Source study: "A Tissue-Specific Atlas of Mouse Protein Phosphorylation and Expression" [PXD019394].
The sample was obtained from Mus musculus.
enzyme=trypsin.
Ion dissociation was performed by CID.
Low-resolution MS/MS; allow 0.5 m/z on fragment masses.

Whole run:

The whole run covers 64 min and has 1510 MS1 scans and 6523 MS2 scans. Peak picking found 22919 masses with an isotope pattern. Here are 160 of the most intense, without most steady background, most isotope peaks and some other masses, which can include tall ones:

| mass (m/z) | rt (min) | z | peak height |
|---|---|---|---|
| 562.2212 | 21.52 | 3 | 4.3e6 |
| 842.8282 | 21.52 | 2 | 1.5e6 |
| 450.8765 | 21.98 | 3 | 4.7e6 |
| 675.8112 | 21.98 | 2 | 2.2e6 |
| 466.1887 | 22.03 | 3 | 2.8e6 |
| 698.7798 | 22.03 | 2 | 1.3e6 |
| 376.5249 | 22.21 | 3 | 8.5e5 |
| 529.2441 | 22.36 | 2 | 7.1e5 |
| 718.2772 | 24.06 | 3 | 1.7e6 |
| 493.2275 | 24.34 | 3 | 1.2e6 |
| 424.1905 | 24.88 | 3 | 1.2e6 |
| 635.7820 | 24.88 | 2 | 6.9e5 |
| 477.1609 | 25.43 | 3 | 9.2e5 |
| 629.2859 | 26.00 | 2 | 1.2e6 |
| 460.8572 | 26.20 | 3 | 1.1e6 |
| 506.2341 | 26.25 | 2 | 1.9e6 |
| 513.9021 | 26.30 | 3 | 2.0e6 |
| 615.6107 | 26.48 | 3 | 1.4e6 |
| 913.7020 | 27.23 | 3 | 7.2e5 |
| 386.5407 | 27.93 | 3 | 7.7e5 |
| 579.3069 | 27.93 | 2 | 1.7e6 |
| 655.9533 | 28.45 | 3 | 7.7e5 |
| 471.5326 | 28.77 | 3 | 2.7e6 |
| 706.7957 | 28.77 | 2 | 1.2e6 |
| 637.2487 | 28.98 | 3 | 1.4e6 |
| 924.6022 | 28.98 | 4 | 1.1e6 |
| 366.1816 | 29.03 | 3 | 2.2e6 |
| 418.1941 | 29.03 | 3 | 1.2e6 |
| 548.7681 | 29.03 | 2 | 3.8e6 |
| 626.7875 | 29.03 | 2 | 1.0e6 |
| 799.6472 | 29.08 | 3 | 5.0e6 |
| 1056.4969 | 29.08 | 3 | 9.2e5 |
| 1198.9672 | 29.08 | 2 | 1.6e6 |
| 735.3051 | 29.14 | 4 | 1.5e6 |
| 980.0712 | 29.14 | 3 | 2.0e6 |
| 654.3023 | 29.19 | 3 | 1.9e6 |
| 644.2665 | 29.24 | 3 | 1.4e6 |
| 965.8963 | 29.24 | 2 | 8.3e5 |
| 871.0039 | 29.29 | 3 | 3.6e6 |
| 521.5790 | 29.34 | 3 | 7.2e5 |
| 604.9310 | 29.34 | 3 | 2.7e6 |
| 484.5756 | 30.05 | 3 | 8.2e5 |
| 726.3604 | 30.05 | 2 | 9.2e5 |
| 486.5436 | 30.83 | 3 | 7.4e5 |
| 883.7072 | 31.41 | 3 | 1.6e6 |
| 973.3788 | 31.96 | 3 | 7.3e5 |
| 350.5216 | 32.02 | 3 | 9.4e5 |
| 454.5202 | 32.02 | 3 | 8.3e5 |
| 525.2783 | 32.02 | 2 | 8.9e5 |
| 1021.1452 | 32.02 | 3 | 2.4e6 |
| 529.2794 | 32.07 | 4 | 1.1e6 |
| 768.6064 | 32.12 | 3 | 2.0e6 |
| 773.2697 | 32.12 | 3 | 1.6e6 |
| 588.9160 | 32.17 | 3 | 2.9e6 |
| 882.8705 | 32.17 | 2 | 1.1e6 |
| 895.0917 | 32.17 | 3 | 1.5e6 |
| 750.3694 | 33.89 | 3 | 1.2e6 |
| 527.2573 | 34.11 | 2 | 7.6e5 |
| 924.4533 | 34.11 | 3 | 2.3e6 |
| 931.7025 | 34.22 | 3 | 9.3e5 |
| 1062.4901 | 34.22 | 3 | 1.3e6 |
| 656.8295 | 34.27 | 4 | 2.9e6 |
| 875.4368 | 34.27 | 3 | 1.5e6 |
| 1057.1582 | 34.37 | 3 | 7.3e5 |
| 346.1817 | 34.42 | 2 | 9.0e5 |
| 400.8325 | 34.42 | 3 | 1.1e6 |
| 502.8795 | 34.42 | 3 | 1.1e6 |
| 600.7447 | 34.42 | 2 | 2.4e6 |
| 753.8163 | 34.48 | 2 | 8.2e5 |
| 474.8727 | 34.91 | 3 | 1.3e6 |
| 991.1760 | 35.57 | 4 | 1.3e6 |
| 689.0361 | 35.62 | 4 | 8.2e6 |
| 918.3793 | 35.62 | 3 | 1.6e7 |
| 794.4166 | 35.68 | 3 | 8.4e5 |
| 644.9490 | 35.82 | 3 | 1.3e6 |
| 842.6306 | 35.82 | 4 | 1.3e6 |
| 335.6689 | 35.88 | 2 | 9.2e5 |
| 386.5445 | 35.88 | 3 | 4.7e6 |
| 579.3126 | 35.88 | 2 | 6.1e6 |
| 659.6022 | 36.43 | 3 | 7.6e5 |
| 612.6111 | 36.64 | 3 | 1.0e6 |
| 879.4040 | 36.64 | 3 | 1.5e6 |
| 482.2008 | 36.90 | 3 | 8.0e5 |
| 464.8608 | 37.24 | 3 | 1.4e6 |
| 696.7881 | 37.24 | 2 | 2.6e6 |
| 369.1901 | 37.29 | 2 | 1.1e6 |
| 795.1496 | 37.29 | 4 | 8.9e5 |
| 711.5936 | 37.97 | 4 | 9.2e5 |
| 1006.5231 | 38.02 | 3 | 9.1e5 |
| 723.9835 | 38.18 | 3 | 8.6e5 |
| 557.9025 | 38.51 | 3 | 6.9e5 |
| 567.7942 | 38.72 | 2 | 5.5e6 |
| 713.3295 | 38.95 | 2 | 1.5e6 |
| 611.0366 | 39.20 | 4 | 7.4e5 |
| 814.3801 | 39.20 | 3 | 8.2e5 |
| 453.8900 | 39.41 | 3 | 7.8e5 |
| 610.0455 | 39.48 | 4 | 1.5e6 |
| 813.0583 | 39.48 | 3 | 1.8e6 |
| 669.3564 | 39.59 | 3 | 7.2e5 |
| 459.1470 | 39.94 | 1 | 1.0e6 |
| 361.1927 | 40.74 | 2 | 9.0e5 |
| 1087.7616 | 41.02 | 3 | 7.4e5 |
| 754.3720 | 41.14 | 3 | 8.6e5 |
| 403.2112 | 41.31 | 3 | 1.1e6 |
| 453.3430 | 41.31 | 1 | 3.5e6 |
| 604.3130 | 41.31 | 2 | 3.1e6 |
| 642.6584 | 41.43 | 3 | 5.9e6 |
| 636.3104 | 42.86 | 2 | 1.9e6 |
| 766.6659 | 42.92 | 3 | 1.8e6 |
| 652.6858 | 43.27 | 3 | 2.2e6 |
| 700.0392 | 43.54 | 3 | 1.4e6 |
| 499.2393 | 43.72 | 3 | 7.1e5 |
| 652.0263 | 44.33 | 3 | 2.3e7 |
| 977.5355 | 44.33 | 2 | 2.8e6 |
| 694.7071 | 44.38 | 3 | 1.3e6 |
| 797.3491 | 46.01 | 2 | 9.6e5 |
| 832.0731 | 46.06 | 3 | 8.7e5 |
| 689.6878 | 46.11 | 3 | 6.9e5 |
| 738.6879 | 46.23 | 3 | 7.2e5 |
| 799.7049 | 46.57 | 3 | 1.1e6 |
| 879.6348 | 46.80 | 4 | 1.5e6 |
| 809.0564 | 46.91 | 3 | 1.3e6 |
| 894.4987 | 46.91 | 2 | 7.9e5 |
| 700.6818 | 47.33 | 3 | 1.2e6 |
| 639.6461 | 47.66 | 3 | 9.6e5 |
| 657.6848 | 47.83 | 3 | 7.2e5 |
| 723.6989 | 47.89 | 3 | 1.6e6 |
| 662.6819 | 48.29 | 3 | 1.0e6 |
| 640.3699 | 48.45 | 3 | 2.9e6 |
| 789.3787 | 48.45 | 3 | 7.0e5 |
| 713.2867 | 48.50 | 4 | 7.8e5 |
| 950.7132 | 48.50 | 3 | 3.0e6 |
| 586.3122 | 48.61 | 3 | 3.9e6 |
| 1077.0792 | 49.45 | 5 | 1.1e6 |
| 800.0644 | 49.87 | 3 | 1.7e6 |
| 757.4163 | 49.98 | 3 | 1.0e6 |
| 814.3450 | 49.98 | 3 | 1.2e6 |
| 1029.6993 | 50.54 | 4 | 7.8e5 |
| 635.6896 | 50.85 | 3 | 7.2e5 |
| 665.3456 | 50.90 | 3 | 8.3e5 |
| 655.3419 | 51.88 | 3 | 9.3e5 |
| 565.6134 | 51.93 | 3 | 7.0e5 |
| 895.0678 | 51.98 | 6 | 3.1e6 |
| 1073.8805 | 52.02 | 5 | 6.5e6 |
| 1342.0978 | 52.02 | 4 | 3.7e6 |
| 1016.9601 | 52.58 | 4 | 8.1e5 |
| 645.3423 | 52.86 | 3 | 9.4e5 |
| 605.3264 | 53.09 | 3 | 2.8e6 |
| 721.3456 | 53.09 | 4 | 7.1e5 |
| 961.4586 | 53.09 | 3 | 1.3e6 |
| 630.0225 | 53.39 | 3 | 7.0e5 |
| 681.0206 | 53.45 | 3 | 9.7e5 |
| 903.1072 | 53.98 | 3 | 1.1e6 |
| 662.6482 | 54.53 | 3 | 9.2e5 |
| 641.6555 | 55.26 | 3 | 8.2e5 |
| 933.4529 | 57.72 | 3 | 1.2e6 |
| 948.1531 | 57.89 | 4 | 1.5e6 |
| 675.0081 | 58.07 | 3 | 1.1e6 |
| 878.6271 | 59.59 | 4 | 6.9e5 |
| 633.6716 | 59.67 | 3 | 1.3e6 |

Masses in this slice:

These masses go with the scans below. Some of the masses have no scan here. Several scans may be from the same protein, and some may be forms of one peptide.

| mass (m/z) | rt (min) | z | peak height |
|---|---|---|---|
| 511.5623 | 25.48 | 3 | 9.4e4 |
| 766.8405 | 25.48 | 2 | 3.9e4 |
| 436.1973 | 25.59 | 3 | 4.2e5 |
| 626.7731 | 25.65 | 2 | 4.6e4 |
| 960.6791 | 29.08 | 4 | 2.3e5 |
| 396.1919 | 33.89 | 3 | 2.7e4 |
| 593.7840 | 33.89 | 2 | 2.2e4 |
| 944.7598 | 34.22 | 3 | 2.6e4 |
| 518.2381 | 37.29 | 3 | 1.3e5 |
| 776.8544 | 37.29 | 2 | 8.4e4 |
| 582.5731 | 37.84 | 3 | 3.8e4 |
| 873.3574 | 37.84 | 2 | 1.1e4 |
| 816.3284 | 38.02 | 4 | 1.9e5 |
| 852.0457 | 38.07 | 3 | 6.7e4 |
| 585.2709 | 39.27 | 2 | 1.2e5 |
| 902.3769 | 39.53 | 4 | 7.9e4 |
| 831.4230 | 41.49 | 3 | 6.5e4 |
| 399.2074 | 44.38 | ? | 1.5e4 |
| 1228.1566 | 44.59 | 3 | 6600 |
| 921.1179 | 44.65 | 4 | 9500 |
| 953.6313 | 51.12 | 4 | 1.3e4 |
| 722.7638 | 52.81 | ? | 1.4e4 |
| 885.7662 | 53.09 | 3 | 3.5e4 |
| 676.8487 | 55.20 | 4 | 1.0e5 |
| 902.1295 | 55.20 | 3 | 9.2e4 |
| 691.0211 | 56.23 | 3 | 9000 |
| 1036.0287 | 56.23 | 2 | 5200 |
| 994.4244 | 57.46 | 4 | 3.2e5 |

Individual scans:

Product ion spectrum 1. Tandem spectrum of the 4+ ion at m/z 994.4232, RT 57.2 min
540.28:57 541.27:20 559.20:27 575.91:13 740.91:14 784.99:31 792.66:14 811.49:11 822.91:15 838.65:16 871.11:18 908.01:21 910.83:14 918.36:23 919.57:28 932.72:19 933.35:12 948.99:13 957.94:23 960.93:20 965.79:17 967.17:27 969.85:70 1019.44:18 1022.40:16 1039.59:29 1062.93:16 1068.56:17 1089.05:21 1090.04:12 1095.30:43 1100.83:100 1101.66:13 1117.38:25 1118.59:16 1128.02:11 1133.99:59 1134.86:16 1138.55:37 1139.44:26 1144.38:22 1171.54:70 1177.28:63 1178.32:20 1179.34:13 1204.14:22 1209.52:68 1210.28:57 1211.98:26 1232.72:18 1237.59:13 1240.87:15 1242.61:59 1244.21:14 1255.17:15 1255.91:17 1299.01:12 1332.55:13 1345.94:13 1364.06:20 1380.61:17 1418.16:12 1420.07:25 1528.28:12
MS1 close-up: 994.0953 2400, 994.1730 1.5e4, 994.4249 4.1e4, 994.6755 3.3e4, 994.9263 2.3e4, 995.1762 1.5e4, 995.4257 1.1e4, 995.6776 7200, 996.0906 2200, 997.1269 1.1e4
Matches:
- FTVDLDSDEDFS[Phospho]GLDEKDEDEDFLPLDAT[Phospho]PPKAK selected as M+1 [50%]
- FTVDLDS[Phospho]DEDFSGLDEKDEDEDFLPLDAT[Phospho]PPKAK selected as M+1 [30%]
- FT[Phospho]VDLDSDEDFSGLDEKDEDEDFLPLDAT[Phospho]PPKAK selected as M+1 [10%]
Too few site-determining ions to place the modification firmly.
Interpreted peaks (best match):
540.28 57 y5
541.27 20 y5 iso1
559.20 27 none
575.91 13 none
740.91 14 none
784.99 31 y20+++
792.66 14 none
811.49 11 y14++ or b14++
822.91 15 y21+++
838.65 16 none
871.11 18 none
908.01 21 none
910.83 14 none
918.36 23 none
919.57 28 none
932.72 19 none
933.35 12 none
948.99 13 none
957.94 23 none
960.93 20 none
965.79 17 none
967.17 27 none
969.85 70 parent-H3PO4++++
1019.44 18 none
1022.40 16 b9
1039.59 29 none
1062.93 16 none
1068.56 17 none
1089.05 21 none
1090.04 12 none
1095.30 43 y28+++
1100.83 100 none
1101.66 13 none
1117.38 25 y10
1118.59 16 none
1128.02 11 none
1133.99 59 none
1134.86 16 none
1138.55 37 none
1139.44 26 none
1144.38 22 none
1171.54 70 y30+++
1177.28 63 y20++ or b20++
1178.32 20 none
1179.34 13 none
1204.14 22 none
1209.52 68 y31+++
1210.28 57 none
1211.98 26 none
1232.72 18 none
1237.59 13 none
1240.87 15 none
1242.61 59 y32+++
1244.21 14 none
1255.17 15 none
1255.91 17 none
1299.01 12 b22++
1332.55 13 none
1345.94 13 y23++
1364.06 20 none
1380.61 17 none
1418.16 12 none
1420.07 25 b24-H2O++
1528.28 12 none

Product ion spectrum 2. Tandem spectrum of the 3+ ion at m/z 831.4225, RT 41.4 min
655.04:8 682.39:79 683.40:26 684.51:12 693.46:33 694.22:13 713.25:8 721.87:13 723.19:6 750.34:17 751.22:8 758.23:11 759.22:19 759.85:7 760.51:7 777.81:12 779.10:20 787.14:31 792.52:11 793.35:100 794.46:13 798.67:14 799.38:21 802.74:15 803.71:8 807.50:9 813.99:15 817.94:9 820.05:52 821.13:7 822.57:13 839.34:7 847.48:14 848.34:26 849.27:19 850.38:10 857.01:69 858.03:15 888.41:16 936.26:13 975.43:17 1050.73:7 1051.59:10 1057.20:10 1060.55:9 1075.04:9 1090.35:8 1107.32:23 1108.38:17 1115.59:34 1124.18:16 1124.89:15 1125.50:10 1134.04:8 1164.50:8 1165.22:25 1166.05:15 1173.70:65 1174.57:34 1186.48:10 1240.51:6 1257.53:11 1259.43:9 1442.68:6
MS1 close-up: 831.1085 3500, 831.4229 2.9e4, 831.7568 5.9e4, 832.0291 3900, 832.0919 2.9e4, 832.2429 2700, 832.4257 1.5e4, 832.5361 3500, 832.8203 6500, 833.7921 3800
Matches:
- KPPPTGNPVSPLSLGNSS[Phospho]PPNQVK [90%]
Interpreted peaks:
655.04 8 none
682.39 79 y6
683.40 26 y6 iso1
684.51 12 none
693.46 33 b14++
694.22 13 none
713.25 8 none
721.87 13 b15++
723.19 6 none
750.34 17 none
751.22 8 none
758.23 11 none
759.22 19 y14++
759.85 7 none
760.51 7 none
777.81 12 none
779.10 20 b16++
787.14 31 none
792.52 11 none
793.35 100 none
794.46 13 none
798.67 14 parent-H3PO4+++
799.38 21 none
802.74 15 y15++
803.71 8 none
807.50 9 none
813.99 15 none
817.94 9 none
820.05 52 none
821.13 7 none
822.57 13 b17++
839.34 7 none
847.48 14 none
848.34 26 none
849.27 19 y7
850.38 10 y7 iso1
857.01 69 b18-H3PO4++
858.03 15 none
888.41 16 b9
936.26 13 y8
975.43 17 b10
1050.73 7 none
1051.59 10 none
1057.20 10 none
1060.55 9 none
1075.04 9 b22-H3PO4++
1090.35 8 y10-NH3
1107.32 23 y10
1108.38 17 y10 iso1
1115.59 34 none
1124.18 16 b22++
1124.89 15 none
1125.50 10 none
1134.04 8 y22++
1164.50 8 b23-H2O++
1165.22 25 none
1166.05 15 none
1173.70 65 b23++
1174.57 34 none
1186.48 10 none
1240.51 6 none
1257.53 11 none
1259.43 9 none
1442.68 6 b15

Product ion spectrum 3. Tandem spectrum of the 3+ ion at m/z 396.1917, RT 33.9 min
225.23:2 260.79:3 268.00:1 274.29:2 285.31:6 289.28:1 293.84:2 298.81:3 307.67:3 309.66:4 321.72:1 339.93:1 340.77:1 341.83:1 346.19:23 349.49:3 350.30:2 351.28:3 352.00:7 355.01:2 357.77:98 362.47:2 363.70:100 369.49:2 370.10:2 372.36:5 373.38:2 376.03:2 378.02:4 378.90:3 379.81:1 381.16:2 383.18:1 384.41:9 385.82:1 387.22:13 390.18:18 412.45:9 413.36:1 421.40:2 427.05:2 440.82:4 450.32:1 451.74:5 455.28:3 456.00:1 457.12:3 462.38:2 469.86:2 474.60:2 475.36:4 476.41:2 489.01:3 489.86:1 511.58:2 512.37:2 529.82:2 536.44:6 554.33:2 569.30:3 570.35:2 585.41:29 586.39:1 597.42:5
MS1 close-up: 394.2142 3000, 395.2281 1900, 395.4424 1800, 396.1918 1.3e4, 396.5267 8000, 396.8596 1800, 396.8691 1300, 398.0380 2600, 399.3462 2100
Matches:
- QRLS[Phospho]FEGAAK [98%]
Interpreted peaks:
225.23 2 none
260.79 3 none
268.00 1 none
274.29 2 none
285.31 6 b2
289.28 1 none
293.84 2 none
298.81 3 none
307.67 3 b5-H3PO4++
309.66 4 none
321.72 1 none
339.93 1 none
340.77 1 none
341.83 1 none
346.19 23 y4
349.49 3 none
350.30 2 none
351.28 3 none
352.00 7 none
355.01 2 none
357.77 98 none
362.47 2 none
363.70 100 parent-H3PO4+++
369.49 2 none
370.10 2 none
372.36 5 b6-H3PO4++
373.38 2 none
376.03 2 none
378.02 4 none
378.90 3 none
379.81 1 none
381.16 2 none
383.18 1 none
384.41 9 none
385.82 1 none
387.22 13 none
390.18 18 parent-H2O+++
412.45 9 b6-H2O++
413.36 1 none
421.40 2 none
427.05 2 none
440.82 4 none
450.32 1 none
451.74 5 none
455.28 3 none
456.00 1 none
457.12 3 none
462.38 2 none
469.86 2 none
474.60 2 none
475.36 4 y5
476.41 2 y5 iso1
489.01 3 none
489.86 1 none
511.58 2 none
512.37 2 none
529.82 2 none
536.44 6 none
554.33 2 none
569.30 3 none
570.35 2 none
585.41 29 none
586.39 1 none
597.42 5 none

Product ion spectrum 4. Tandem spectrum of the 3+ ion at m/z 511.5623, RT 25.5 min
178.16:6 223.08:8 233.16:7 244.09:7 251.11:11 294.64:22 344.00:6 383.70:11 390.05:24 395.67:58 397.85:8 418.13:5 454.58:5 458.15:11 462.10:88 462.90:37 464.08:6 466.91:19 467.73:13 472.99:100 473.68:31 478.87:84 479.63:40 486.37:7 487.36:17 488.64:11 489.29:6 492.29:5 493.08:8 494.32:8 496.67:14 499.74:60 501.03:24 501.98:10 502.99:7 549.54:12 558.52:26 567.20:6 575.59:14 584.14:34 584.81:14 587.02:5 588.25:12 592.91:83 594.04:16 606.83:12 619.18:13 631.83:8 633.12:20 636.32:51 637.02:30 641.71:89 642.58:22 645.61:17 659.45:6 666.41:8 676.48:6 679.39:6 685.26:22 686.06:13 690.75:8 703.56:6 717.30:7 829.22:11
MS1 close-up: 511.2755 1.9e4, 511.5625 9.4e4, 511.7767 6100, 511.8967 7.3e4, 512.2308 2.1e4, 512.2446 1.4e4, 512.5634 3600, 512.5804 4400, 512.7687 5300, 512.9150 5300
Matches:
- YSS[Phospho]NGNLETPSKR [98%]
Interpreted peaks:
178.16 6 none
223.08 8 a2
233.16 7 b2-H2O
244.09 7 none
251.11 11 b2
294.64 22 y5++
344.00 6 none
383.70 11 none
390.05 24 y3 or a3
395.67 58 none
397.85 8 none
418.13 5 b3
454.58 5 none
458.15 11 none
462.10 88 none
462.90 37 none
464.08 6 none
466.91 19 none
467.73 13 none
472.99 100 y8++
473.68 31 none
478.87 84 parent-H3PO4+++
479.63 40 none
486.37 7 none
487.36 17 y4
488.64 11 none
489.29 6 none
492.29 5 y9-H2O++
493.08 8 none
494.32 8 none
496.67 14 none
499.74 60 none
501.03 24 none
501.98 10 none
502.99 7 none
549.54 12 none
558.52 26 y10++
567.20 6 none
575.59 14 none
584.14 34 none
584.81 14 none
587.02 5 none
588.25 12 y5
592.91 83 y11-H3PO4++
594.04 16 none
606.83 12 b11-H2O++
619.18 13 none
631.83 8 none
633.12 20 none
636.32 51 y12-H3PO4++
637.02 30 none
641.71 89 y11++
642.58 22 none
645.61 17 none
659.45 6 none
666.41 8 none
676.48 6 y12-H2O++
679.39 6 none
685.26 22 y12++ or b6-H2O
686.06 13 none
690.75 8 none
703.56 6 none
717.30 7 y6
829.22 11 none

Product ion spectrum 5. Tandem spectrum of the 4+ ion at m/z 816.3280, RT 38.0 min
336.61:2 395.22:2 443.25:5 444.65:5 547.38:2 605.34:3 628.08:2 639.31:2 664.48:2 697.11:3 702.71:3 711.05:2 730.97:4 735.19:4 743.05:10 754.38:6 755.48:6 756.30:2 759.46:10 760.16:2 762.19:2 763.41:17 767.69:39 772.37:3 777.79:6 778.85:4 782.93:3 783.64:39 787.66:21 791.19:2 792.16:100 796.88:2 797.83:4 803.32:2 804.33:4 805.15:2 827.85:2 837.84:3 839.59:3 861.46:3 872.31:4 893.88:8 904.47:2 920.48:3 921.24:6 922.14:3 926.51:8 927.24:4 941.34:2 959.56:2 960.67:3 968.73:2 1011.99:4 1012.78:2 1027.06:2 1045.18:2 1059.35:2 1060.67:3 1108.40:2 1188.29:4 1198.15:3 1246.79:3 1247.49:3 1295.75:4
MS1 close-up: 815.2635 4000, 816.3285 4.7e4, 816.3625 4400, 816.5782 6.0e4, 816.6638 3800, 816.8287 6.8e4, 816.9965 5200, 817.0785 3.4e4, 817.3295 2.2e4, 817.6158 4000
Matches:
- EMET[Phospho]DALM[Oxidation]TSM[Oxidation]ASGLETEC[Carbamidomethyl]C[Carbamidomethyl]SGSIDSPLK [20%]
- EM[Oxidation]ETDALMTSM[Oxidation]ASGLETEC[Carbamidomethyl]C[Carbamidomethyl]S[Phospho]GSIDSPLK [10%]
- EM[Oxidation]ETDALMTSM[Oxidation]ASGLETEC[Carbamidomethyl]C[Carbamidomethyl]SGSIDS[Phospho]PLK [5%]
Too few site-determining ions to place the modification firmly.
Interpreted peaks (best match):
336.61 2 none
395.22 2 none
443.25 5 none
444.65 5 none
547.38 2 none
605.34 3 none
628.08 2 none
639.31 2 none
664.48 2 none
697.11 3 none
702.71 3 none
711.05 2 none
730.97 4 none
735.19 4 none
743.05 10 none
754.38 6 none
755.48 6 none
756.30 2 none
759.46 10 y7
760.16 2 none
762.19 2 none
763.41 17 none
767.69 39 none
772.37 3 b7-H3PO4
777.79 6 none
778.85 4 none
782.93 3 none
783.64 39 none
787.66 21 none
791.19 2 none
792.16 100 parent-H3PO4++++
796.88 2 none
797.83 4 none
803.32 2 none
804.33 4 none
805.15 2 none
827.85 2 none
837.84 3 none
839.59 3 none
861.46 3 none
872.31 4 none
893.88 8 none
904.47 2 none
920.48 3 y17++
921.24 6 none
922.14 3 none
926.51 8 none
927.24 4 none
941.34 2 none
959.56 2 none
960.67 3 none
968.73 2 none
1011.99 4 none
1012.78 2 none
1027.06 2 none
1045.18 2 none
1059.35 2 none
1060.67 3 none
1108.40 2 none
1188.29 4 none
1198.15 3 none
1246.79 3 none
1247.49 3 none
1295.75 4 none

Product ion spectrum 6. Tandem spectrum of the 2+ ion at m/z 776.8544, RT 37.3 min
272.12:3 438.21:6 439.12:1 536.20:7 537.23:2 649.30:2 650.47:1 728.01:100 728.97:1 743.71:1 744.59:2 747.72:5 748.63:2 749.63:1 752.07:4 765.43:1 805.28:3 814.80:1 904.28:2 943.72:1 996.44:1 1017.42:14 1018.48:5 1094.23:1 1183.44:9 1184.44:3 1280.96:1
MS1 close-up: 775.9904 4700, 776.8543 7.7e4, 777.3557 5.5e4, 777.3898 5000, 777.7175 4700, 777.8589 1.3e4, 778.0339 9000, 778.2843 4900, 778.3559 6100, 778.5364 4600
Matches:
- KAQMC[Carbamidomethyl]ADVLPS[Phospho]PR [99%]
Interpreted peaks:
272.12 3 y2
438.21 6 y4-H3PO4
439.12 1 none
536.20 7 y4
537.23 2 y4 iso1
649.30 2 y5
650.47 1 none
728.01 100 parent-H3PO4++
728.97 1 none
743.71 1 none
744.59 2 none
747.72 5 none
748.63 2 none
749.63 1 none
752.07 4 none
765.43 1 y7-H3PO4
805.28 3 b7
814.80 1 none
904.28 2 b8
943.72 1 none
996.44 1 y9-H3PO4
1017.42 14 b9
1018.48 5 b9 iso1
1094.23 1 none
1183.44 9 b11-H3PO4
1184.44 3 b11-H3PO4 iso1
1280.96 1 none

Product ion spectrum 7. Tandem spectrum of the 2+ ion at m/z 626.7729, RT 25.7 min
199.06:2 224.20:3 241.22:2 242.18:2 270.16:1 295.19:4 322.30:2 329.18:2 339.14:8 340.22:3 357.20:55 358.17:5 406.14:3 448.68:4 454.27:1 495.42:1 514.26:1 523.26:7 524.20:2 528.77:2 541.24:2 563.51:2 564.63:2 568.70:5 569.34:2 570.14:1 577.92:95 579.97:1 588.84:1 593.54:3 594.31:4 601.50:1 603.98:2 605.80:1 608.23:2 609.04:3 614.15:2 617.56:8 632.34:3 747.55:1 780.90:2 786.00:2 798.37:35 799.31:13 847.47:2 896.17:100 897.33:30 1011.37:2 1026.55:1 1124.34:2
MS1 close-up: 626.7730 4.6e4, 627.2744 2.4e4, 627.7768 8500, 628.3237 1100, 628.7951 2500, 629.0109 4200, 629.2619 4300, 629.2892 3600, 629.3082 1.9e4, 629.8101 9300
Matches:
- KLDPS[Phospho]PEAC[Carbamidomethyl]R [99%]
Interpreted peaks:
199.06 2 none
224.20 3 b2-H2O
241.22 2 none
242.18 2 none
270.16 1 none
295.19 4 none
322.30 2 none
329.18 2 a3
339.14 8 b3-H2O
340.22 3 none
357.20 55 b3
358.17 5 b3 iso1
406.14 3 y3
448.68 4 y7++
454.27 1 none
495.42 1 none
514.26 1 none
523.26 7 b5-H3PO4
524.20 2 b5-H3PO4 iso1
528.77 2 none
541.24 2 none
563.51 2 none
564.63 2 none
568.70 5 none
569.34 2 none
570.14 1 none
577.92 95 parent-H3PO4++
579.97 1 none
588.84 1 none
593.54 3 none
594.31 4 none
601.50 1 none
603.98 2 none
605.80 1 none
608.23 2 none
609.04 3 none
614.15 2 y5-H2O
617.56 8 parent-H2O++
632.34 3 y5
747.55 1 none
780.90 2 none
786.00 2 none
798.37 35 y7-H3PO4
799.31 13 y6
847.47 2 none
896.17 100 y7
897.33 30 y7 iso1
1011.37 2 y8
1026.55 1 y9-H3PO4
1124.34 2 none

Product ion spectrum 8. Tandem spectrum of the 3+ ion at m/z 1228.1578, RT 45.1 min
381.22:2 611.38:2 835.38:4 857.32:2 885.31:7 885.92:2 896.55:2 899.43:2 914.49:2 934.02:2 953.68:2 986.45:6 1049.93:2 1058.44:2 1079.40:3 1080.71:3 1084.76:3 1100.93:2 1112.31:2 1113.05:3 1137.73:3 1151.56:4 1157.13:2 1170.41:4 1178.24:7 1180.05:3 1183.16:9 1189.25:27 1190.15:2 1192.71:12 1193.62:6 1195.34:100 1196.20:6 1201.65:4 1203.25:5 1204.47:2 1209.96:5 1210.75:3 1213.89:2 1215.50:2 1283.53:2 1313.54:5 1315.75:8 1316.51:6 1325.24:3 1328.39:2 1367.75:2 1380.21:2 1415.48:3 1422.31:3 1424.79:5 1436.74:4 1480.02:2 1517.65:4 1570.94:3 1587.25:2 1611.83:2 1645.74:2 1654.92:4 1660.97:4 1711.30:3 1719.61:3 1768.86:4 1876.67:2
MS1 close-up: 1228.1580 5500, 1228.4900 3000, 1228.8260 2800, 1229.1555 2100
Matches:
- GSS[Phospho]GHLSESESC[Carbamidomethyl]PESVSDGHC[Carbamidomethyl]SVMMQEVTFSEK selected as M+1 [35%]
- GSSGHLS[Phospho]ESESC[Carbamidomethyl]PESVSDGHC[Carbamidomethyl]SVMMQEVTFSEK selected as M+1 [25%]
- GS[Phospho]SGHLSESESC[Carbamidomethyl]PESVSDGHC[Carbamidomethyl]SVMMQEVTFSEK selected as M+1 [25%]
- GSSGHLSES[Phospho]ESC[Carbamidomethyl]PESVSDGHC[Carbamidomethyl]SVMMQEVTFSEK selected as M+1 [10%]
Too few site-determining ions to place the modification firmly.
Interpreted peaks (best match):
381.22 2 none
611.38 2 y5
835.38 4 b8
857.32 2 none
885.31 7 none
885.92 2 none
896.55 2 none
899.43 2 none
914.49 2 none
934.02 2 none
953.68 2 none
986.45 6 y17++
1049.93 2 none
1058.44 2 none
1079.40 3 y19++
1080.71 3 none
1084.76 3 none
1100.93 2 none
1112.31 2 none
1113.05 3 none
1137.73 3 none
1151.56 4 none
1157.13 2 none
1170.41 4 none
1178.24 7 b23-H3PO4++
1180.05 3 none
1183.16 9 y21-H2O++
1189.25 27 none
1190.15 2 none
1192.71 12 y21++
1193.62 6 none
1195.34 100 parent-H3PO4+++
1196.20 6 none
1201.65 4 none
1203.25 5 none
1204.47 2 none
1209.96 5 none
1210.75 3 none
1213.89 2 none
1215.50 2 none
1283.53 2 b24-H2O++
1313.54 5 none
1315.75 8 none
1316.51 6 none
1325.24 3 none
1328.39 2 none
1367.75 2 none
1380.21 2 none
1415.48 3 none
1422.31 3 b26++
1424.79 5 none
1436.74 4 none
1480.02 2 none
1517.65 4 none
1570.94 3 none
1587.25 2 none
1611.83 2 none
1645.74 2 none
1654.92 4 b31-H3PO4++
1660.97 4 none
1711.30 3 none
1719.61 3 none
1768.86 4 none
1876.67 2 none

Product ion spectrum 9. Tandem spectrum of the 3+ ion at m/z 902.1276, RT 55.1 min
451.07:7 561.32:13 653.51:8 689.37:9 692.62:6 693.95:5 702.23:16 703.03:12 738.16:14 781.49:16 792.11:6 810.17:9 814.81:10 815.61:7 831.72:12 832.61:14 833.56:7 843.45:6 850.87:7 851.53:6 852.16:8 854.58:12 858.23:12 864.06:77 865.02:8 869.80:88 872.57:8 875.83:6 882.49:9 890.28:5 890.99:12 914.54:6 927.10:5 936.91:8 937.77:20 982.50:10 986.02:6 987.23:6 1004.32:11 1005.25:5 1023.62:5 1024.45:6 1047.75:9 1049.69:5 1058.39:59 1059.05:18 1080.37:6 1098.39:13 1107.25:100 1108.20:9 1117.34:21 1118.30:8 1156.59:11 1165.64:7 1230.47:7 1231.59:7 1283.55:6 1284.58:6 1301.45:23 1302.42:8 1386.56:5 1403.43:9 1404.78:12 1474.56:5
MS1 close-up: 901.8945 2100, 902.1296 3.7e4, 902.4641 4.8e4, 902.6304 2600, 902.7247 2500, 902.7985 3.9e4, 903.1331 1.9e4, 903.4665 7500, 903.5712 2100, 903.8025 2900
Matches:
- DFTKPQDGDIIAPLIT[Phospho]PLKWNNK [99%]
Interpreted peaks:
451.07 7 none
561.32 13 y4
653.51 8 y11-H3PO4++
689.37 9 y5
692.62 6 none
693.95 5 none
702.23 16 y11++
703.03 12 none
738.16 14 y12++
781.49 16 none
792.11 6 none
810.17 9 none
814.81 10 y21+++
815.61 7 none
831.72 12 none
832.61 14 none
833.56 7 none
843.45 6 none
850.87 7 y14++
851.53 6 none
852.16 8 none
854.58 12 b16-H3PO4++
858.23 12 none
864.06 77 y22+++
865.02 8 none
869.80 88 parent-H3PO4+++
872.57 8 none
875.83 6 none
882.49 9 y7-NH3
890.28 5 none
890.99 12 none
914.54 6 none
927.10 5 none
936.91 8 y16++
937.77 20 none
982.50 10 y8-H3PO4
986.02 6 none
987.23 6 b9-NH3
1004.32 11 b9
1005.25 5 b9 iso1
1023.62 5 b19-H3PO4++
1024.45 6 none
1047.75 9 none
1049.69 5 none
1058.39 59 y18++
1059.05 18 none
1080.37 6 y8
1098.39 13 none
1107.25 100 y19++
1108.20 9 none
1117.34 21 b10
1118.30 8 b10 iso1
1156.59 11 b20-H2O++
1165.64 7 b20++
1230.47 7 none
1231.59 7 none
1283.55 6 b12-H2O
1284.58 6 b12-H2O iso1
1301.45 23 b12
1302.42 8 b12 iso1
1386.56 5 none
1403.43 9 y11
1404.78 12 none
1474.56 5 y12

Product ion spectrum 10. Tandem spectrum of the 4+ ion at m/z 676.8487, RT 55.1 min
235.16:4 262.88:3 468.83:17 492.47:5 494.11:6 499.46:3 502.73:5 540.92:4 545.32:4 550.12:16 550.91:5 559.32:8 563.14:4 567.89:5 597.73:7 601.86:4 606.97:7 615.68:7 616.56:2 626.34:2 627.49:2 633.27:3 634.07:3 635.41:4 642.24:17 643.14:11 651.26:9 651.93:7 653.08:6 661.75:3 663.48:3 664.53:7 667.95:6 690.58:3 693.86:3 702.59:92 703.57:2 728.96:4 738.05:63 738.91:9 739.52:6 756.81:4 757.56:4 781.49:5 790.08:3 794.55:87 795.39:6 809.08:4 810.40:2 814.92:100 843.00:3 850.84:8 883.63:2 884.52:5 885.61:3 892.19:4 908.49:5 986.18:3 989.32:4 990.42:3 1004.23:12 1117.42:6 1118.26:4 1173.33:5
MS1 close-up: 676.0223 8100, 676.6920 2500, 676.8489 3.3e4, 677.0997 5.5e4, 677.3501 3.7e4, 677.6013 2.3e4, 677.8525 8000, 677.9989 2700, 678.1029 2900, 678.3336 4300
Same neutral mass as scan 9, at another charge and at about the same time. Recurring here: scan 9's b9, b10, y11++, y12++, y14++ and y21+++.
Matches:
- DFTKPQDGDIIAPLIT[Phospho]PLKWNNK [99%]
Interpreted peaks:
235.16 4 a2
262.88 3 none
468.83 17 y11+++
492.47 5 none
494.11 6 none
499.46 3 none
502.73 5 none
540.92 4 none
545.32 4 none
550.12 16 none
550.91 5 none
559.32 8 b10++
563.14 4 none
567.89 5 none
597.73 7 none
601.86 4 none
606.97 7 none
615.68 7 none
616.56 2 none
626.34 2 none
627.49 2 none
633.27 3 none
634.07 3 none
635.41 4 none
642.24 17 b12-H2O++
643.14 11 none
651.26 9 b12++
651.93 7 none
653.08 6 none
661.75 3 none
663.48 3 none
664.53 7 none
667.95 6 none
690.58 3 none
693.86 3 none
702.59 92 y11++
703.57 2 none
728.96 4 none
738.05 63 y12++
738.91 9 none
739.52 6 none
756.81 4 none
757.56 4 none
781.49 5 none
790.08 3 none
794.55 87 y13++
795.39 6 none
809.08 4 none
810.40 2 none
814.92 100 y21+++
843.00 3 none
850.84 8 y14++
883.63 2 none
884.52 5 none
885.61 3 none
892.19 4 none
908.49 5 y15++
986.18 3 none
989.32 4 none
990.42 3 none
1004.23 12 b9
1117.42 6 b10
1118.26 4 b10 iso1
1173.33 5 none

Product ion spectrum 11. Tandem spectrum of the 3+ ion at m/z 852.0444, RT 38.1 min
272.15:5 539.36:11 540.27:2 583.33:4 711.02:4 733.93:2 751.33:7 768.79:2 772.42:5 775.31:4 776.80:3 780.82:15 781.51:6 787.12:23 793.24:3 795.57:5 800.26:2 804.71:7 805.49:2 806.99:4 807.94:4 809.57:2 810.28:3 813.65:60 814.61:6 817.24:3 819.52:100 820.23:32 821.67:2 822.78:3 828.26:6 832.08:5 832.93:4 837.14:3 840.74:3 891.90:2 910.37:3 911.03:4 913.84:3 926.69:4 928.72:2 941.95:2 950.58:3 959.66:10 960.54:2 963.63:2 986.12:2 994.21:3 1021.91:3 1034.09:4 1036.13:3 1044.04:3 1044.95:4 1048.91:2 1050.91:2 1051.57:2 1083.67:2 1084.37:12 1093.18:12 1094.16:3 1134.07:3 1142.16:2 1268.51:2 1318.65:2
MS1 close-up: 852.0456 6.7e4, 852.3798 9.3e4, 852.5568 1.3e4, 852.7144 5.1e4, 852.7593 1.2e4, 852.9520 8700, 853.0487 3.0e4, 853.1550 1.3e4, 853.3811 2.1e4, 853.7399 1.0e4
Matches:
- RIVTS[Phospho]PDGLDTYSSGDKVGSS[Phospho]PR [80%]
- RIVTS[Phospho]PDGLDTYSSGDKVGS[Phospho]SPR [10%]
Too few site-determining ions to place the modification firmly.
Interpreted peaks (best match):
272.15 5 y2
539.36 11 b5-H3PO4
540.27 2 b5-H3PO4 iso1
583.33 4 y5
711.02 4 y13++
733.93 2 none
751.33 7 b7-H3PO4
768.79 2 none
772.42 5 none
775.31 4 none
776.80 3 none
780.82 15 none
781.51 6 none
787.12 23 b14++
793.24 3 none
795.57 5 none
800.26 2 none
804.71 7 none
805.49 2 none
806.99 4 none
807.94 4 none
809.57 2 none
810.28 3 y7
813.65 60 none
814.61 6 none
817.24 3 none
819.52 100 parent-H3PO4+++
820.23 32 none
821.67 2 none
822.78 3 none
828.26 6 none
832.08 5 none
832.93 4 none
837.14 3 none
840.74 3 none
891.90 2 none
910.37 3 none
911.03 4 none
913.84 3 none
926.69 4 none
928.72 2 none
941.95 2 none
950.58 3 none
959.66 10 y18++
960.54 2 none
963.63 2 none
986.12 2 none
994.21 3 none
1021.91 3 none
1034.09 4 none
1036.13 3 none
1044.04 3 none
1044.95 4 none
1048.91 2 none
1050.91 2 none
1051.57 2 none
1083.67 2 none
1084.37 12 y20-H2O++
1093.18 12 b21-H3PO4++
1094.16 3 none
1134.07 3 none
1142.16 2 none
1268.51 2 none
1318.65 2 none

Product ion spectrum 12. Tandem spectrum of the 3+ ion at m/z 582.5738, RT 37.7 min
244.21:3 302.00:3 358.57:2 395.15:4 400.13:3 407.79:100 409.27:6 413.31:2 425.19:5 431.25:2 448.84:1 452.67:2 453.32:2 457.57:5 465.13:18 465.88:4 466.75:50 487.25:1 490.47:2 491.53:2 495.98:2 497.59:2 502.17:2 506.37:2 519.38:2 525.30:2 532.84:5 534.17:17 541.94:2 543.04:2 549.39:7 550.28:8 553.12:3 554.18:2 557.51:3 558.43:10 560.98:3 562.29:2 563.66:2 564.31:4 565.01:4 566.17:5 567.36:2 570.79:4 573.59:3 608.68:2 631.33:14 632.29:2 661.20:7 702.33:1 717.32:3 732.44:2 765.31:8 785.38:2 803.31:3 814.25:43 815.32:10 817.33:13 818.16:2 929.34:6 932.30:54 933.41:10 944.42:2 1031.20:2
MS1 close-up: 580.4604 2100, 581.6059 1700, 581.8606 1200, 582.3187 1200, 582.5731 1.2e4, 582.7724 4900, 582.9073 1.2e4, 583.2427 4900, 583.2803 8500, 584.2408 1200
Matches:
- SREEEWDPEYT[Phospho]PK [98%]
Interpreted peaks:
244.21 3 none
302.00 3 none
358.57 2 none
395.15 4 none
400.13 3 none
407.79 100 y6++
409.27 6 b6++
413.31 2 none
425.19 5 y3
431.25 2 none
448.84 1 none
452.67 2 none
453.32 2 none
457.57 5 none
465.13 18 y7++
465.88 4 none
466.75 50 b7++
487.25 1 none
490.47 2 none
491.53 2 none
495.98 2 none
497.59 2 none
502.17 2 b4
506.37 2 none
519.38 2 none
525.30 2 none
532.84 5 none
534.17 17 none
541.94 2 none
543.04 2 none
549.39 7 none
550.28 8 none
553.12 3 none
554.18 2 none
557.51 3 none
558.43 10 y8++
560.98 3 none
562.29 2 none
563.66 2 none
564.31 4 none
565.01 4 none
566.17 5 none
567.36 2 none
570.79 4 none
573.59 3 none
608.68 2 none
631.33 14 b5
632.29 2 b5 iso1
661.20 7 b10++
702.33 1 none
717.32 3 y5
732.44 2 none
765.31 8 none
785.38 2 none
803.31 3 none
814.25 43 y6
815.32 10 y6 iso1
817.33 13 b6
818.16 2 b6 iso1
929.34 6 y7
932.30 54 b7
933.41 10 b7 iso1
944.42 2 none
1031.20 2 none

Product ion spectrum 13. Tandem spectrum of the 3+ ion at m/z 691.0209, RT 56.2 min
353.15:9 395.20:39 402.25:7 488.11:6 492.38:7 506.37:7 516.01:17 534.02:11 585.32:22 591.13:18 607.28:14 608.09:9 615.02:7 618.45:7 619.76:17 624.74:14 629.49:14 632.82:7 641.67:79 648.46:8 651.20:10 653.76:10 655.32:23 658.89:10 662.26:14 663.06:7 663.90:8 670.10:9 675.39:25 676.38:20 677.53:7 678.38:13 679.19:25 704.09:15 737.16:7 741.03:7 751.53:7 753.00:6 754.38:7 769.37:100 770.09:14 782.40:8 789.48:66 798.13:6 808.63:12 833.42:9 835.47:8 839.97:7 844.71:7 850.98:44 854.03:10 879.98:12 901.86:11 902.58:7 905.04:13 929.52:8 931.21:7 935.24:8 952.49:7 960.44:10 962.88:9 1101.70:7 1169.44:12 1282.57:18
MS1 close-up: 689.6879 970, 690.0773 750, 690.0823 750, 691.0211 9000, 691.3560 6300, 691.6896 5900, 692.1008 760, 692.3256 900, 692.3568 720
Matches:
- [Gln->pyro-Glu]-QATSYGIEHAQLPLADFVK [99%]
Interpreted peaks:
353.15 9 b4-H2O or b7++
395.20 39 y7++
402.25 7 none
488.11 6 none
492.38 7 none
506.37 7 none
516.01 17 y9++
534.02 11 b5
585.32 22 b11++
591.13 18 b6
607.28 14 none
608.09 9 none
615.02 7 none
618.45 7 none
619.76 17 y11++
624.74 14 none
629.49 14 none
632.82 7 b12-H2O++
641.67 79 b12++
648.46 8 none
651.20 10 none
653.76 10 none
655.32 23 none
658.89 10 none
662.26 14 none
663.06 7 none
663.90 8 none
670.10 9 none
675.39 25 y12-H2O++ or y6-NH3
676.38 20 none
677.53 7 none
678.38 13 none
679.19 25 none
704.09 15 none
737.16 7 none
741.03 7 y13++
751.53 7 none
753.00 6 none
754.38 7 none
769.37 100 y14++
770.09 14 none
782.40 8 b15++
789.48 66 y7
798.13 6 none
808.63 12 none
833.42 9 b8
835.47 8 none
839.97 7 b16++
844.71 7 none
850.98 44 y15++
854.03 10 none
879.98 12 none
901.86 11 none
902.58 7 y8
905.04 13 none
929.52 8 none
931.21 7 none
935.24 8 none
952.49 7 none
960.44 10 none
962.88 9 b18++
1101.70 7 y10
1169.44 12 b11
1282.57 18 b12

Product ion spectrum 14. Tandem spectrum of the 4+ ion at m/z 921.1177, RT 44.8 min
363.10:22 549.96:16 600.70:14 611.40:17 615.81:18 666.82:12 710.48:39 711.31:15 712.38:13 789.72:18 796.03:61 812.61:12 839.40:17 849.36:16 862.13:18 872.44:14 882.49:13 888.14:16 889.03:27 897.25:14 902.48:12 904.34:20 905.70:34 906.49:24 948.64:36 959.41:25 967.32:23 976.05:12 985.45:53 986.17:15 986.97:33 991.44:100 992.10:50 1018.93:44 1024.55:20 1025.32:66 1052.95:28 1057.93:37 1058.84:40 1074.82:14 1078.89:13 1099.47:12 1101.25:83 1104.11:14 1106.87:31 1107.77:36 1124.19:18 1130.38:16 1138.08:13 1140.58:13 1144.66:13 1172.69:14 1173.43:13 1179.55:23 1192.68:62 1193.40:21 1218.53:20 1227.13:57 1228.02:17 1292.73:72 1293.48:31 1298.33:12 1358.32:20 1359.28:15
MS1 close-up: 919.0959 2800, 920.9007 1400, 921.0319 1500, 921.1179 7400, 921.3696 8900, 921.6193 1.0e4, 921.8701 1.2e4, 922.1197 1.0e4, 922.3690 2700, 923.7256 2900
Matches:
- GSS[Phospho]GHLSESESC[Carbamidomethyl]PESVSDGHC[Carbamidomethyl]SVMMQEVTFSEK [25%]
- GS[Phospho]SGHLSESESC[Carbamidomethyl]PESVSDGHC[Carbamidomethyl]SVMMQEVTFSEK [25%]
- GSSGHLS[Phospho]ESESC[Carbamidomethyl]PESVSDGHC[Carbamidomethyl]SVMMQEVTFSEK [20%]
- GSSGHLSES[Phospho]ESC[Carbamidomethyl]PESVSDGHC[Carbamidomethyl]SVMMQEVTFSEK [10%]
Too few site-determining ions to place the modification firmly.
Interpreted peaks (best match):
363.10 22 y3
549.96 16 y9++
600.70 14 b12-H3PO4++
611.40 17 y5
615.81 18 none
666.82 12 none
710.48 39 y6
711.31 15 y6 iso1
712.38 13 none
789.72 18 none
796.03 61 none
812.61 12 none
839.40 17 y7
849.36 16 none
862.13 18 b24+++
872.44 14 none
882.49 13 none
888.14 16 none
889.03 27 none
897.25 14 none
902.48 12 none
904.34 20 b9-H2O
905.70 34 b25+++
906.49 24 none
948.64 36 b26+++
959.41 25 none
967.32 23 y8
976.05 12 none
985.45 53 b19++
986.17 15 none
986.97 33 none
991.44 100 b27+++
992.10 50 none
1018.93 44 none
1024.55 20 b28+++
1025.32 66 none
1052.95 28 none
1057.93 37 none
1058.84 40 none
1074.82 14 none
1078.89 13 none
1099.47 12 none
1101.25 83 none
1104.11 14 none
1106.87 31 none
1107.77 36 none
1124.19 18 none
1130.38 16 none
1138.08 13 none
1140.58 13 none
1144.66 13 none
1172.69 14 none
1173.43 13 none
1179.55 23 none
1192.68 62 y21++
1193.40 21 none
1218.53 20 none
1227.13 57 b23++
1228.02 17 none
1292.73 72 b24++
1293.48 31 none
1298.33 12 b12
1358.32 20 b25++
1359.28 15 none

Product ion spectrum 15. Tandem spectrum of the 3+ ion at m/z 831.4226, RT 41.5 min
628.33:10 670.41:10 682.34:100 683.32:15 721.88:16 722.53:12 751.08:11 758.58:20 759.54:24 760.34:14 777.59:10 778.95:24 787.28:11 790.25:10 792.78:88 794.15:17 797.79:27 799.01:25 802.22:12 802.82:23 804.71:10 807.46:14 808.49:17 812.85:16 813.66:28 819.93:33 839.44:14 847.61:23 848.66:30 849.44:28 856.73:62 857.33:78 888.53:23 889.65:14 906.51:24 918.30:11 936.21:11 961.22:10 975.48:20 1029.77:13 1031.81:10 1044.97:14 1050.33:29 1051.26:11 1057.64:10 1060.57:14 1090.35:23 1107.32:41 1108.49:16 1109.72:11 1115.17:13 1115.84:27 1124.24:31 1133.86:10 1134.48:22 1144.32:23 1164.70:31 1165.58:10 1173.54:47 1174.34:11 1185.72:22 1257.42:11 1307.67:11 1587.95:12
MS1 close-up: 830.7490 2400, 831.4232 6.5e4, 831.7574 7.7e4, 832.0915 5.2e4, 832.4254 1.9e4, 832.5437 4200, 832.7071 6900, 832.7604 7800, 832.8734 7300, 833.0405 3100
The same precursor as scan 2 and at about the same time. Shared peaks include that scan's b22++, b23++, y6, y8, y10, y14++, y15++ and y22++.
Matches:
- KPPPTGNPVSPLSLGNSS[Phospho]PPNQVK [85%]
Interpreted peaks:
628.33 10 none
670.41 10 none
682.34 100 y6
683.32 15 y6 iso1
721.88 16 b15++
722.53 12 none
751.08 11 none
758.58 20 none
759.54 24 y14++
760.34 14 none
777.59 10 none
778.95 24 b16++
787.28 11 none
790.25 10 none
792.78 88 none
794.15 17 none
797.79 27 none
799.01 25 none
802.22 12 none
802.82 23 y15++
804.71 10 none
807.46 14 none
808.49 17 none
812.85 16 none
813.66 28 none
819.93 33 none
839.44 14 none
847.61 23 none
848.66 30 none
849.44 28 none
856.73 62 none
857.33 78 b18-H3PO4++
888.53 23 b9
889.65 14 b9 iso1
906.51 24 none
918.30 11 y8-H2O
936.21 11 y8
961.22 10 none
975.48 20 b10
1029.77 13 none
1031.81 10 none
1044.97 14 none
1050.33 29 y9
1051.26 11 y9 iso1
1057.64 10 none
1060.57 14 none
1090.35 23 none
1107.32 41 y10
1108.49 16 y10 iso1
1109.72 11 none
1115.17 13 b22-H2O++
1115.84 27 none
1124.24 31 b22++
1133.86 10 none
1134.48 22 y22++
1144.32 23 none
1164.70 31 b23-H2O++
1165.58 10 none
1173.54 47 b23++
1174.34 11 none
1185.72 22 b12
1257.42 11 none
1307.67 11 y12
1587.95 12 none

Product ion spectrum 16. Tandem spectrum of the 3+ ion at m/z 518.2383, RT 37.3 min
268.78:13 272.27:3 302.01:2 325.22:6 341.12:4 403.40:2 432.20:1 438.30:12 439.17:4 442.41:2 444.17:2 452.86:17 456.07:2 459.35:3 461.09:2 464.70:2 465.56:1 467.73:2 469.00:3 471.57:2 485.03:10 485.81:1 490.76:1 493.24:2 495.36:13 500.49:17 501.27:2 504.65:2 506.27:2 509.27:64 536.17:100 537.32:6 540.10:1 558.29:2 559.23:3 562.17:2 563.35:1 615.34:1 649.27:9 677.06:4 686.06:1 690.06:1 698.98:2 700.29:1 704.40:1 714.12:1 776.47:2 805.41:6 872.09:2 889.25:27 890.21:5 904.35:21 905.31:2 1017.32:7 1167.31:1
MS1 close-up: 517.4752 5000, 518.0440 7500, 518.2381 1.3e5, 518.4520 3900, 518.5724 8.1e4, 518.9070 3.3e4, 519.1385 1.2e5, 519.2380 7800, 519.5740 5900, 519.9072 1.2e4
The same neutral mass as scan 6, at another charge and at about the same time. Recurring here: that scan's b7, b8, b9, y2, y4 and y5.
Matches:
- KAQMC[Carbamidomethyl]ADVLPS[Phospho]PR [99%]
Interpreted peaks:
268.78 13 y4++
272.27 3 y2
302.01 2 none
325.22 6 y5++
341.12 4 y3-H3PO4
403.40 2 b7++
432.20 1 none
438.30 12 y4-H3PO4
439.17 4 none
442.41 2 none
444.17 2 none
452.86 17 b8++
456.07 2 none
459.35 3 none
461.09 2 none
464.70 2 none
465.56 1 none
467.73 2 none
469.00 3 none
471.57 2 none
485.03 10 none
485.81 1 none
490.76 1 none
493.24 2 none
495.36 13 none
500.49 17 b9-H2O++
501.27 2 none
504.65 2 none
506.27 2 none
509.27 64 b9++
536.17 100 y4
537.32 6 y4 iso1
540.10 1 none
558.29 2 none
559.23 3 none
562.17 2 none
563.35 1 none
615.34 1 none
649.27 9 y5
677.06 4 none
686.06 1 none
690.06 1 none
698.98 2 none
700.29 1 none
704.40 1 none
714.12 1 none
776.47 2 none
805.41 6 b7
872.09 2 none
889.25 27 none
890.21 5 none
904.35 21 b8
905.31 2 b8 iso1
1017.32 7 b9
1167.31 1 none

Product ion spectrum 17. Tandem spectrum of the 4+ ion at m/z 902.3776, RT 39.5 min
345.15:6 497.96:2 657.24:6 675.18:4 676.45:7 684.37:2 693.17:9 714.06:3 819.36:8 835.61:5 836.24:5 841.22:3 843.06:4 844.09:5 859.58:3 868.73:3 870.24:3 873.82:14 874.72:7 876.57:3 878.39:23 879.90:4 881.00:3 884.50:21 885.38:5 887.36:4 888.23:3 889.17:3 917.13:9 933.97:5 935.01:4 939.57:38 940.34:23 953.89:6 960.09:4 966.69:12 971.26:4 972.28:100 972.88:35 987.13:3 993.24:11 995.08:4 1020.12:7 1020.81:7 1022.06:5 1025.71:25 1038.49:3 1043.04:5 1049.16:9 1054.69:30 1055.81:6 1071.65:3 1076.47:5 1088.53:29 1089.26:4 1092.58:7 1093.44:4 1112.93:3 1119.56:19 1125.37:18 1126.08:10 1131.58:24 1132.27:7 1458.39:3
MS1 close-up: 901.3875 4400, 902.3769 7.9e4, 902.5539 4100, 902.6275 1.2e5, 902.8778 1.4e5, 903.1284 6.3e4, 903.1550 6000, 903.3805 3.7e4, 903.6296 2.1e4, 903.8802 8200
Matches:
- SQETSC[Carbamidomethyl]PS[Phospho]PASSVASHETPKEGADDFGEFQSEK [35%]
- SQETSC[Carbamidomethyl]PSPASS[Phospho]VASHETPKEGADDFGEFQSEK [15%]
- SQETSC[Carbamidomethyl]PSPASSVASHET[Phospho]PKEGADDFGEFQSEK [15%]
- SQETSC[Carbamidomethyl]PSPASSVAS[Phospho]HETPKEGADDFGEFQSEK [5%]
Too few site-determining ions to place the modification firmly.
Interpreted peaks (best match):
345.15 6 none
497.96 2 none
657.24 6 none
675.18 4 b6-H2O
676.45 7 none
684.37 2 none
693.17 9 b6
714.06 3 none
819.36 8 none
835.61 5 none
836.24 5 none
841.22 3 none
843.06 4 none
844.09 5 none
859.58 3 none
868.73 3 none
870.24 3 none
873.82 14 none
874.72 7 none
876.57 3 none
878.39 23 none
879.90 4 none
881.00 3 none
884.50 21 none
885.38 5 none
887.36 4 none
888.23 3 none
889.17 3 none
917.13 9 none
933.97 5 none
935.01 4 none
939.57 38 y27-H3PO4+++ or y26+++
940.34 23 none
953.89 6 none
960.09 4 none
966.69 12 none
971.26 4 none
972.28 100 y27+++
972.88 35 none
987.13 3 none
993.24 11 none
995.08 4 none
1020.12 7 none
1020.81 7 none
1022.06 5 none
1025.71 25 none
1038.49 3 none
1043.04 5 none
1049.16 9 none
1054.69 30 y29+++
1055.81 6 none
1071.65 3 none
1076.47 5 none
1088.53 29 y30+++
1089.26 4 none
1092.58 7 none
1093.44 4 none
1112.93 3 none
1119.56 19 none
1125.37 18 b10
1126.08 10 none
1131.58 24 none
1132.27 7 none
1458.39 3 none

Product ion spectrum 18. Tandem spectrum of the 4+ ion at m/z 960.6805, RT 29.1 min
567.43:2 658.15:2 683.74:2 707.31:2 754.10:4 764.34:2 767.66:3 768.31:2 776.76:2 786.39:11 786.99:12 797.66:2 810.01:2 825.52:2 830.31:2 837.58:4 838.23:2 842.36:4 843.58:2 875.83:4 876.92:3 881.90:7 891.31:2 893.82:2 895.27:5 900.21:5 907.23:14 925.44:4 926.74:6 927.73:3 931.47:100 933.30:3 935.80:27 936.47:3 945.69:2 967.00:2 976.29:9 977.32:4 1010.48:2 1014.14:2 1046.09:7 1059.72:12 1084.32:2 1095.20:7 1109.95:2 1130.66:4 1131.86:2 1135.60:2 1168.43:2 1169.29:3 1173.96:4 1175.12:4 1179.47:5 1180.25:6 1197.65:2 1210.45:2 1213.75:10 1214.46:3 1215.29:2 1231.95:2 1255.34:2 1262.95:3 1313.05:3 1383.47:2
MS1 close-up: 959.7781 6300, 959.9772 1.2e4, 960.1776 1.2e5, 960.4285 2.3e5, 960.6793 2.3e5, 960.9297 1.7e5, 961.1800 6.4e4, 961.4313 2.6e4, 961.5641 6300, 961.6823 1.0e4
Matches:
- AKPAAQSEEETATS[Phospho]PAAS[Phospho]PTPQSAERSPSQEPSAPGK selected as M+2 [60%]
- AKPAAQS[Phospho]EEETATSPAAS[Phospho]PTPQSAERSPSQEPSAPGK selected as M+2 [10%]
- AKPAAQSEEETATS[Phospho]PAASPT[Phospho]PQSAERSPSQEPSAPGK selected as M+2 [5%]
- AKPAAQSEEETAT[Phospho]SPAAS[Phospho]PTPQSAERSPSQEPSAPGK selected as M+2 [5%]
Too few site-determining ions to place the modification firmly.
Interpreted peaks (best match):
567.43 2 none
658.15 2 none
683.74 2 none
707.31 2 none
754.10 4 none
764.34 2 none
767.66 3 none
768.31 2 none
776.76 2 none
786.39 11 y23+++
786.99 12 none
797.66 2 none
810.01 2 none
825.52 2 none
830.31 2 none
837.58 4 none
838.23 2 none
842.36 4 none
843.58 2 none
875.83 4 none
876.92 3 none
881.90 7 none
891.31 2 none
893.82 2 none
895.27 5 none
900.21 5 none
907.23 14 none
925.44 4 none
926.74 6 none
927.73 3 none
931.47 100 none
933.30 3 none
935.80 27 none
936.47 3 none
945.69 2 none
967.00 2 none
976.29 9 y19++ or y28+++
977.32 4 none
1010.48 2 y20-H3PO4++
1014.14 2 none
1046.09 7 none
1059.72 12 y20++
1084.32 2 none
1095.20 7 none
1109.95 2 none
1130.66 4 none
1131.86 2 none
1135.60 2 none
1168.43 2 none
1169.29 3 none
1173.96 4 none
1175.12 4 none
1179.47 5 none
1180.25 6 none
1197.65 2 none
1210.45 2 none
1213.75 10 none
1214.46 3 none
1215.29 2 none
1231.95 2 none
1255.34 2 none
1262.95 3 none
1313.05 3 y25++
1383.47 2 none

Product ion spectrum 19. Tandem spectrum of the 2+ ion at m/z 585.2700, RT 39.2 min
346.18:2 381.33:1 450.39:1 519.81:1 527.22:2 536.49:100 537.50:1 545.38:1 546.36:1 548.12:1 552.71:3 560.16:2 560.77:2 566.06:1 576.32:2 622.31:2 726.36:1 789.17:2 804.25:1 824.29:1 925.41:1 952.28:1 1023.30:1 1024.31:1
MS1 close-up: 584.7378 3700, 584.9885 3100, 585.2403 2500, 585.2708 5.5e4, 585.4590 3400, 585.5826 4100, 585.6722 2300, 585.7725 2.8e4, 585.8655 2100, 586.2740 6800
Matches:
- [Gln->pyro-Glu]-QRLS[Phospho]FEGAAK [99%]
Interpreted peaks:
346.18 2 none
381.33 1 none
450.39 1 none
519.81 1 none
527.22 2 none
536.49 100 parent-H3PO4++
537.50 1 none
545.38 1 none
546.36 1 none
548.12 1 none
552.71 3 none
560.16 2 none
560.77 2 none
566.06 1 none
576.32 2 parent-H2O++
622.31 2 y6
726.36 1 b6-H3PO4
789.17 2 none
804.25 1 none
824.29 1 b6
925.41 1 b9-H3PO4
952.28 1 b8
1023.30 1 none
1024.31 1 none

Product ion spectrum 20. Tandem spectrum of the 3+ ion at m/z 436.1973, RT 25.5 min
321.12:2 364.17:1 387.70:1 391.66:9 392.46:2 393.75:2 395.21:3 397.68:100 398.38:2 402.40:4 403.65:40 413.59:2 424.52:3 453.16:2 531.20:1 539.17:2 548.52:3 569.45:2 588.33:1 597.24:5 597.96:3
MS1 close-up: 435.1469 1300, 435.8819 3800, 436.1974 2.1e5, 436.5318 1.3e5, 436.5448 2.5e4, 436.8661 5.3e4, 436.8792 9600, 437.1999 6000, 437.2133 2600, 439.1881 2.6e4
Matches:
- IPHSS[Phospho]SSENIR [35%]
- IPHSSS[Phospho]SENIR [30%]
- IPHSSSS[Phospho]ENIR [20%]
- IPHS[Phospho]SSSENIR [15%]
Too few site-determining ions to place the modification firmly.
Interpreted peaks (best match):
321.12 2 none
364.17 1 none
387.70 1 none
391.66 9 none
392.46 2 none
393.75 2 none
395.21 3 none
397.68 100 none
398.38 2 none
402.40 4 y3
403.65 40 parent-H3PO4+++
413.59 2 none
424.52 3 none
453.16 2 none
531.20 1 none
539.17 2 none
548.52 3 none
569.45 2 none
588.33 1 none
597.24 5 y10++
597.96 3 none

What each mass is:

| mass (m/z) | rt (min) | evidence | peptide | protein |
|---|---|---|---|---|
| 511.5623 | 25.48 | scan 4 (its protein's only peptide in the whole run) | YSS[Phospho]NGNLETPSKR | Ocln (rests on one peptide) |
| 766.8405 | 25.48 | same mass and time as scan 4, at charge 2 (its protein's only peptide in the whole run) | YSS[Phospho]NGNLETPSKR | Ocln (rests on one peptide) |
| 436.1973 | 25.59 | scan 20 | IPHSS[Phospho]SSENIR (site uncertain) | Ssh2 |
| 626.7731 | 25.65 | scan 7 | KLDPS[Phospho]PEAC[Carbamidomethyl]R | Ssh2 |
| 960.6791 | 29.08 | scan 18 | AKPAAQSEEETATS[Phospho]PAAS[Phospho]PTPQSAERSPSQEPSAPGK selected as M+2 (uncertain) | Eif3b, if the peptide is right |
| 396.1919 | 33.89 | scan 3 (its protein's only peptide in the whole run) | QRLS[Phospho]FEGAAK | Cenpv (rests on one peptide) |
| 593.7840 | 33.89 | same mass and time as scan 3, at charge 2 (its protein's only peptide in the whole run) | QRLS[Phospho]FEGAAK | Cenpv (rests on one peptide) |
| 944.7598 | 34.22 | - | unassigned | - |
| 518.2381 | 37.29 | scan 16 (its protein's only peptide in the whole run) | KAQMC[Carbamidomethyl]ADVLPS[Phospho]PR | Top2a (rests on one peptide) |
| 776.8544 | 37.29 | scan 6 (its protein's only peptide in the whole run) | KAQMC[Carbamidomethyl]ADVLPS[Phospho]PR | Top2a (rests on one peptide) |
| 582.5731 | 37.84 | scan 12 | SREEEWDPEYT[Phospho]PK | Thrap3 |
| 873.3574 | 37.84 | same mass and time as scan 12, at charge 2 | SREEEWDPEYT[Phospho]PK | Thrap3 |
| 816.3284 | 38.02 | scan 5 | EMET[Phospho]DALM[Oxidation]TSM[Oxidation]ASGLETEC[Carbamidomethyl]C[Carbamidomethyl]SGSIDSPLK (only a guess) | Ccdc138, if the peptide is right |
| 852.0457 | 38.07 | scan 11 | RIVTS[Phospho]PDGLDTYSSGDKVGSS[Phospho]PR (site uncertain) | Ccdc138 |
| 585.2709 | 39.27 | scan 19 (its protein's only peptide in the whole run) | [Gln->pyro-Glu]-QRLS[Phospho]FEGAAK | Cenpv (rests on one peptide) |
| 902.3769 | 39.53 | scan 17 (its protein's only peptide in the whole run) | SQETSC[Carbamidomethyl]PS[Phospho]PASSVASHETPKEGADDFGEFQSEK (only a guess) | Synrg, if the peptide is right (rests on one peptide) |
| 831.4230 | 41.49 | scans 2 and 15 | KPPPTGNPVSPLSLGNSS[Phospho]PPNQVK | Tdrd1 |
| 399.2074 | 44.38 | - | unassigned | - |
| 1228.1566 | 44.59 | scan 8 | GSS[Phospho]GHLSESESC[Carbamidomethyl]PESVSDGHC[Carbamidomethyl]SVMMQEVTFSEK selected as M+1 (site uncertain) | Coil |
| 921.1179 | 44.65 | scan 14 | GSS[Phospho]GHLSESESC[Carbamidomethyl]PESVSDGHC[Carbamidomethyl]SVMMQEVTFSEK (site uncertain) | Coil |
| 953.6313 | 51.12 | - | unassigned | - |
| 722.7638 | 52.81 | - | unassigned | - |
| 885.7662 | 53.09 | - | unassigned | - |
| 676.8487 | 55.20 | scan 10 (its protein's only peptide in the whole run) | DFTKPQDGDIIAPLIT[Phospho]PLKWNNK | Samhd1 (rests on one peptide) |
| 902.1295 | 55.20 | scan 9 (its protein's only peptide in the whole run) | DFTKPQDGDIIAPLIT[Phospho]PLKWNNK | Samhd1 (rests on one peptide) |
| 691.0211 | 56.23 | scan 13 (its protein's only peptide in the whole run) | [Gln->pyro-Glu]-QATSYGIEHAQLPLADFVK | Trmt10a (rests on one peptide) |
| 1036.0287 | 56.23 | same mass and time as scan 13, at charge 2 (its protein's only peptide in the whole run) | [Gln->pyro-Glu]-QATSYGIEHAQLPLADFVK | Trmt10a (rests on one peptide) |
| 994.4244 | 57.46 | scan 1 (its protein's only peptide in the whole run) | FTVDLDSDEDFS[Phospho]GLDEKDEDEDFLPLDAT[Phospho]PPKAK selected as M+1 (site uncertain) | Top2a (rests on one peptide) |

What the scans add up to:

- Scans 1, 6 and 16: 2 peptides of DNA topoisomerase 2-alpha (Top2a, Q01320). These scans cover residues 1201-1213 and 1322-1355 of its 1528 residues.
- Scans 7 and 20: 2 peptides of Protein phosphatase Slingshot homolog 2 (Ssh2, Q5SW75). These scans cover residues 1202-1222 of its 1423 residues.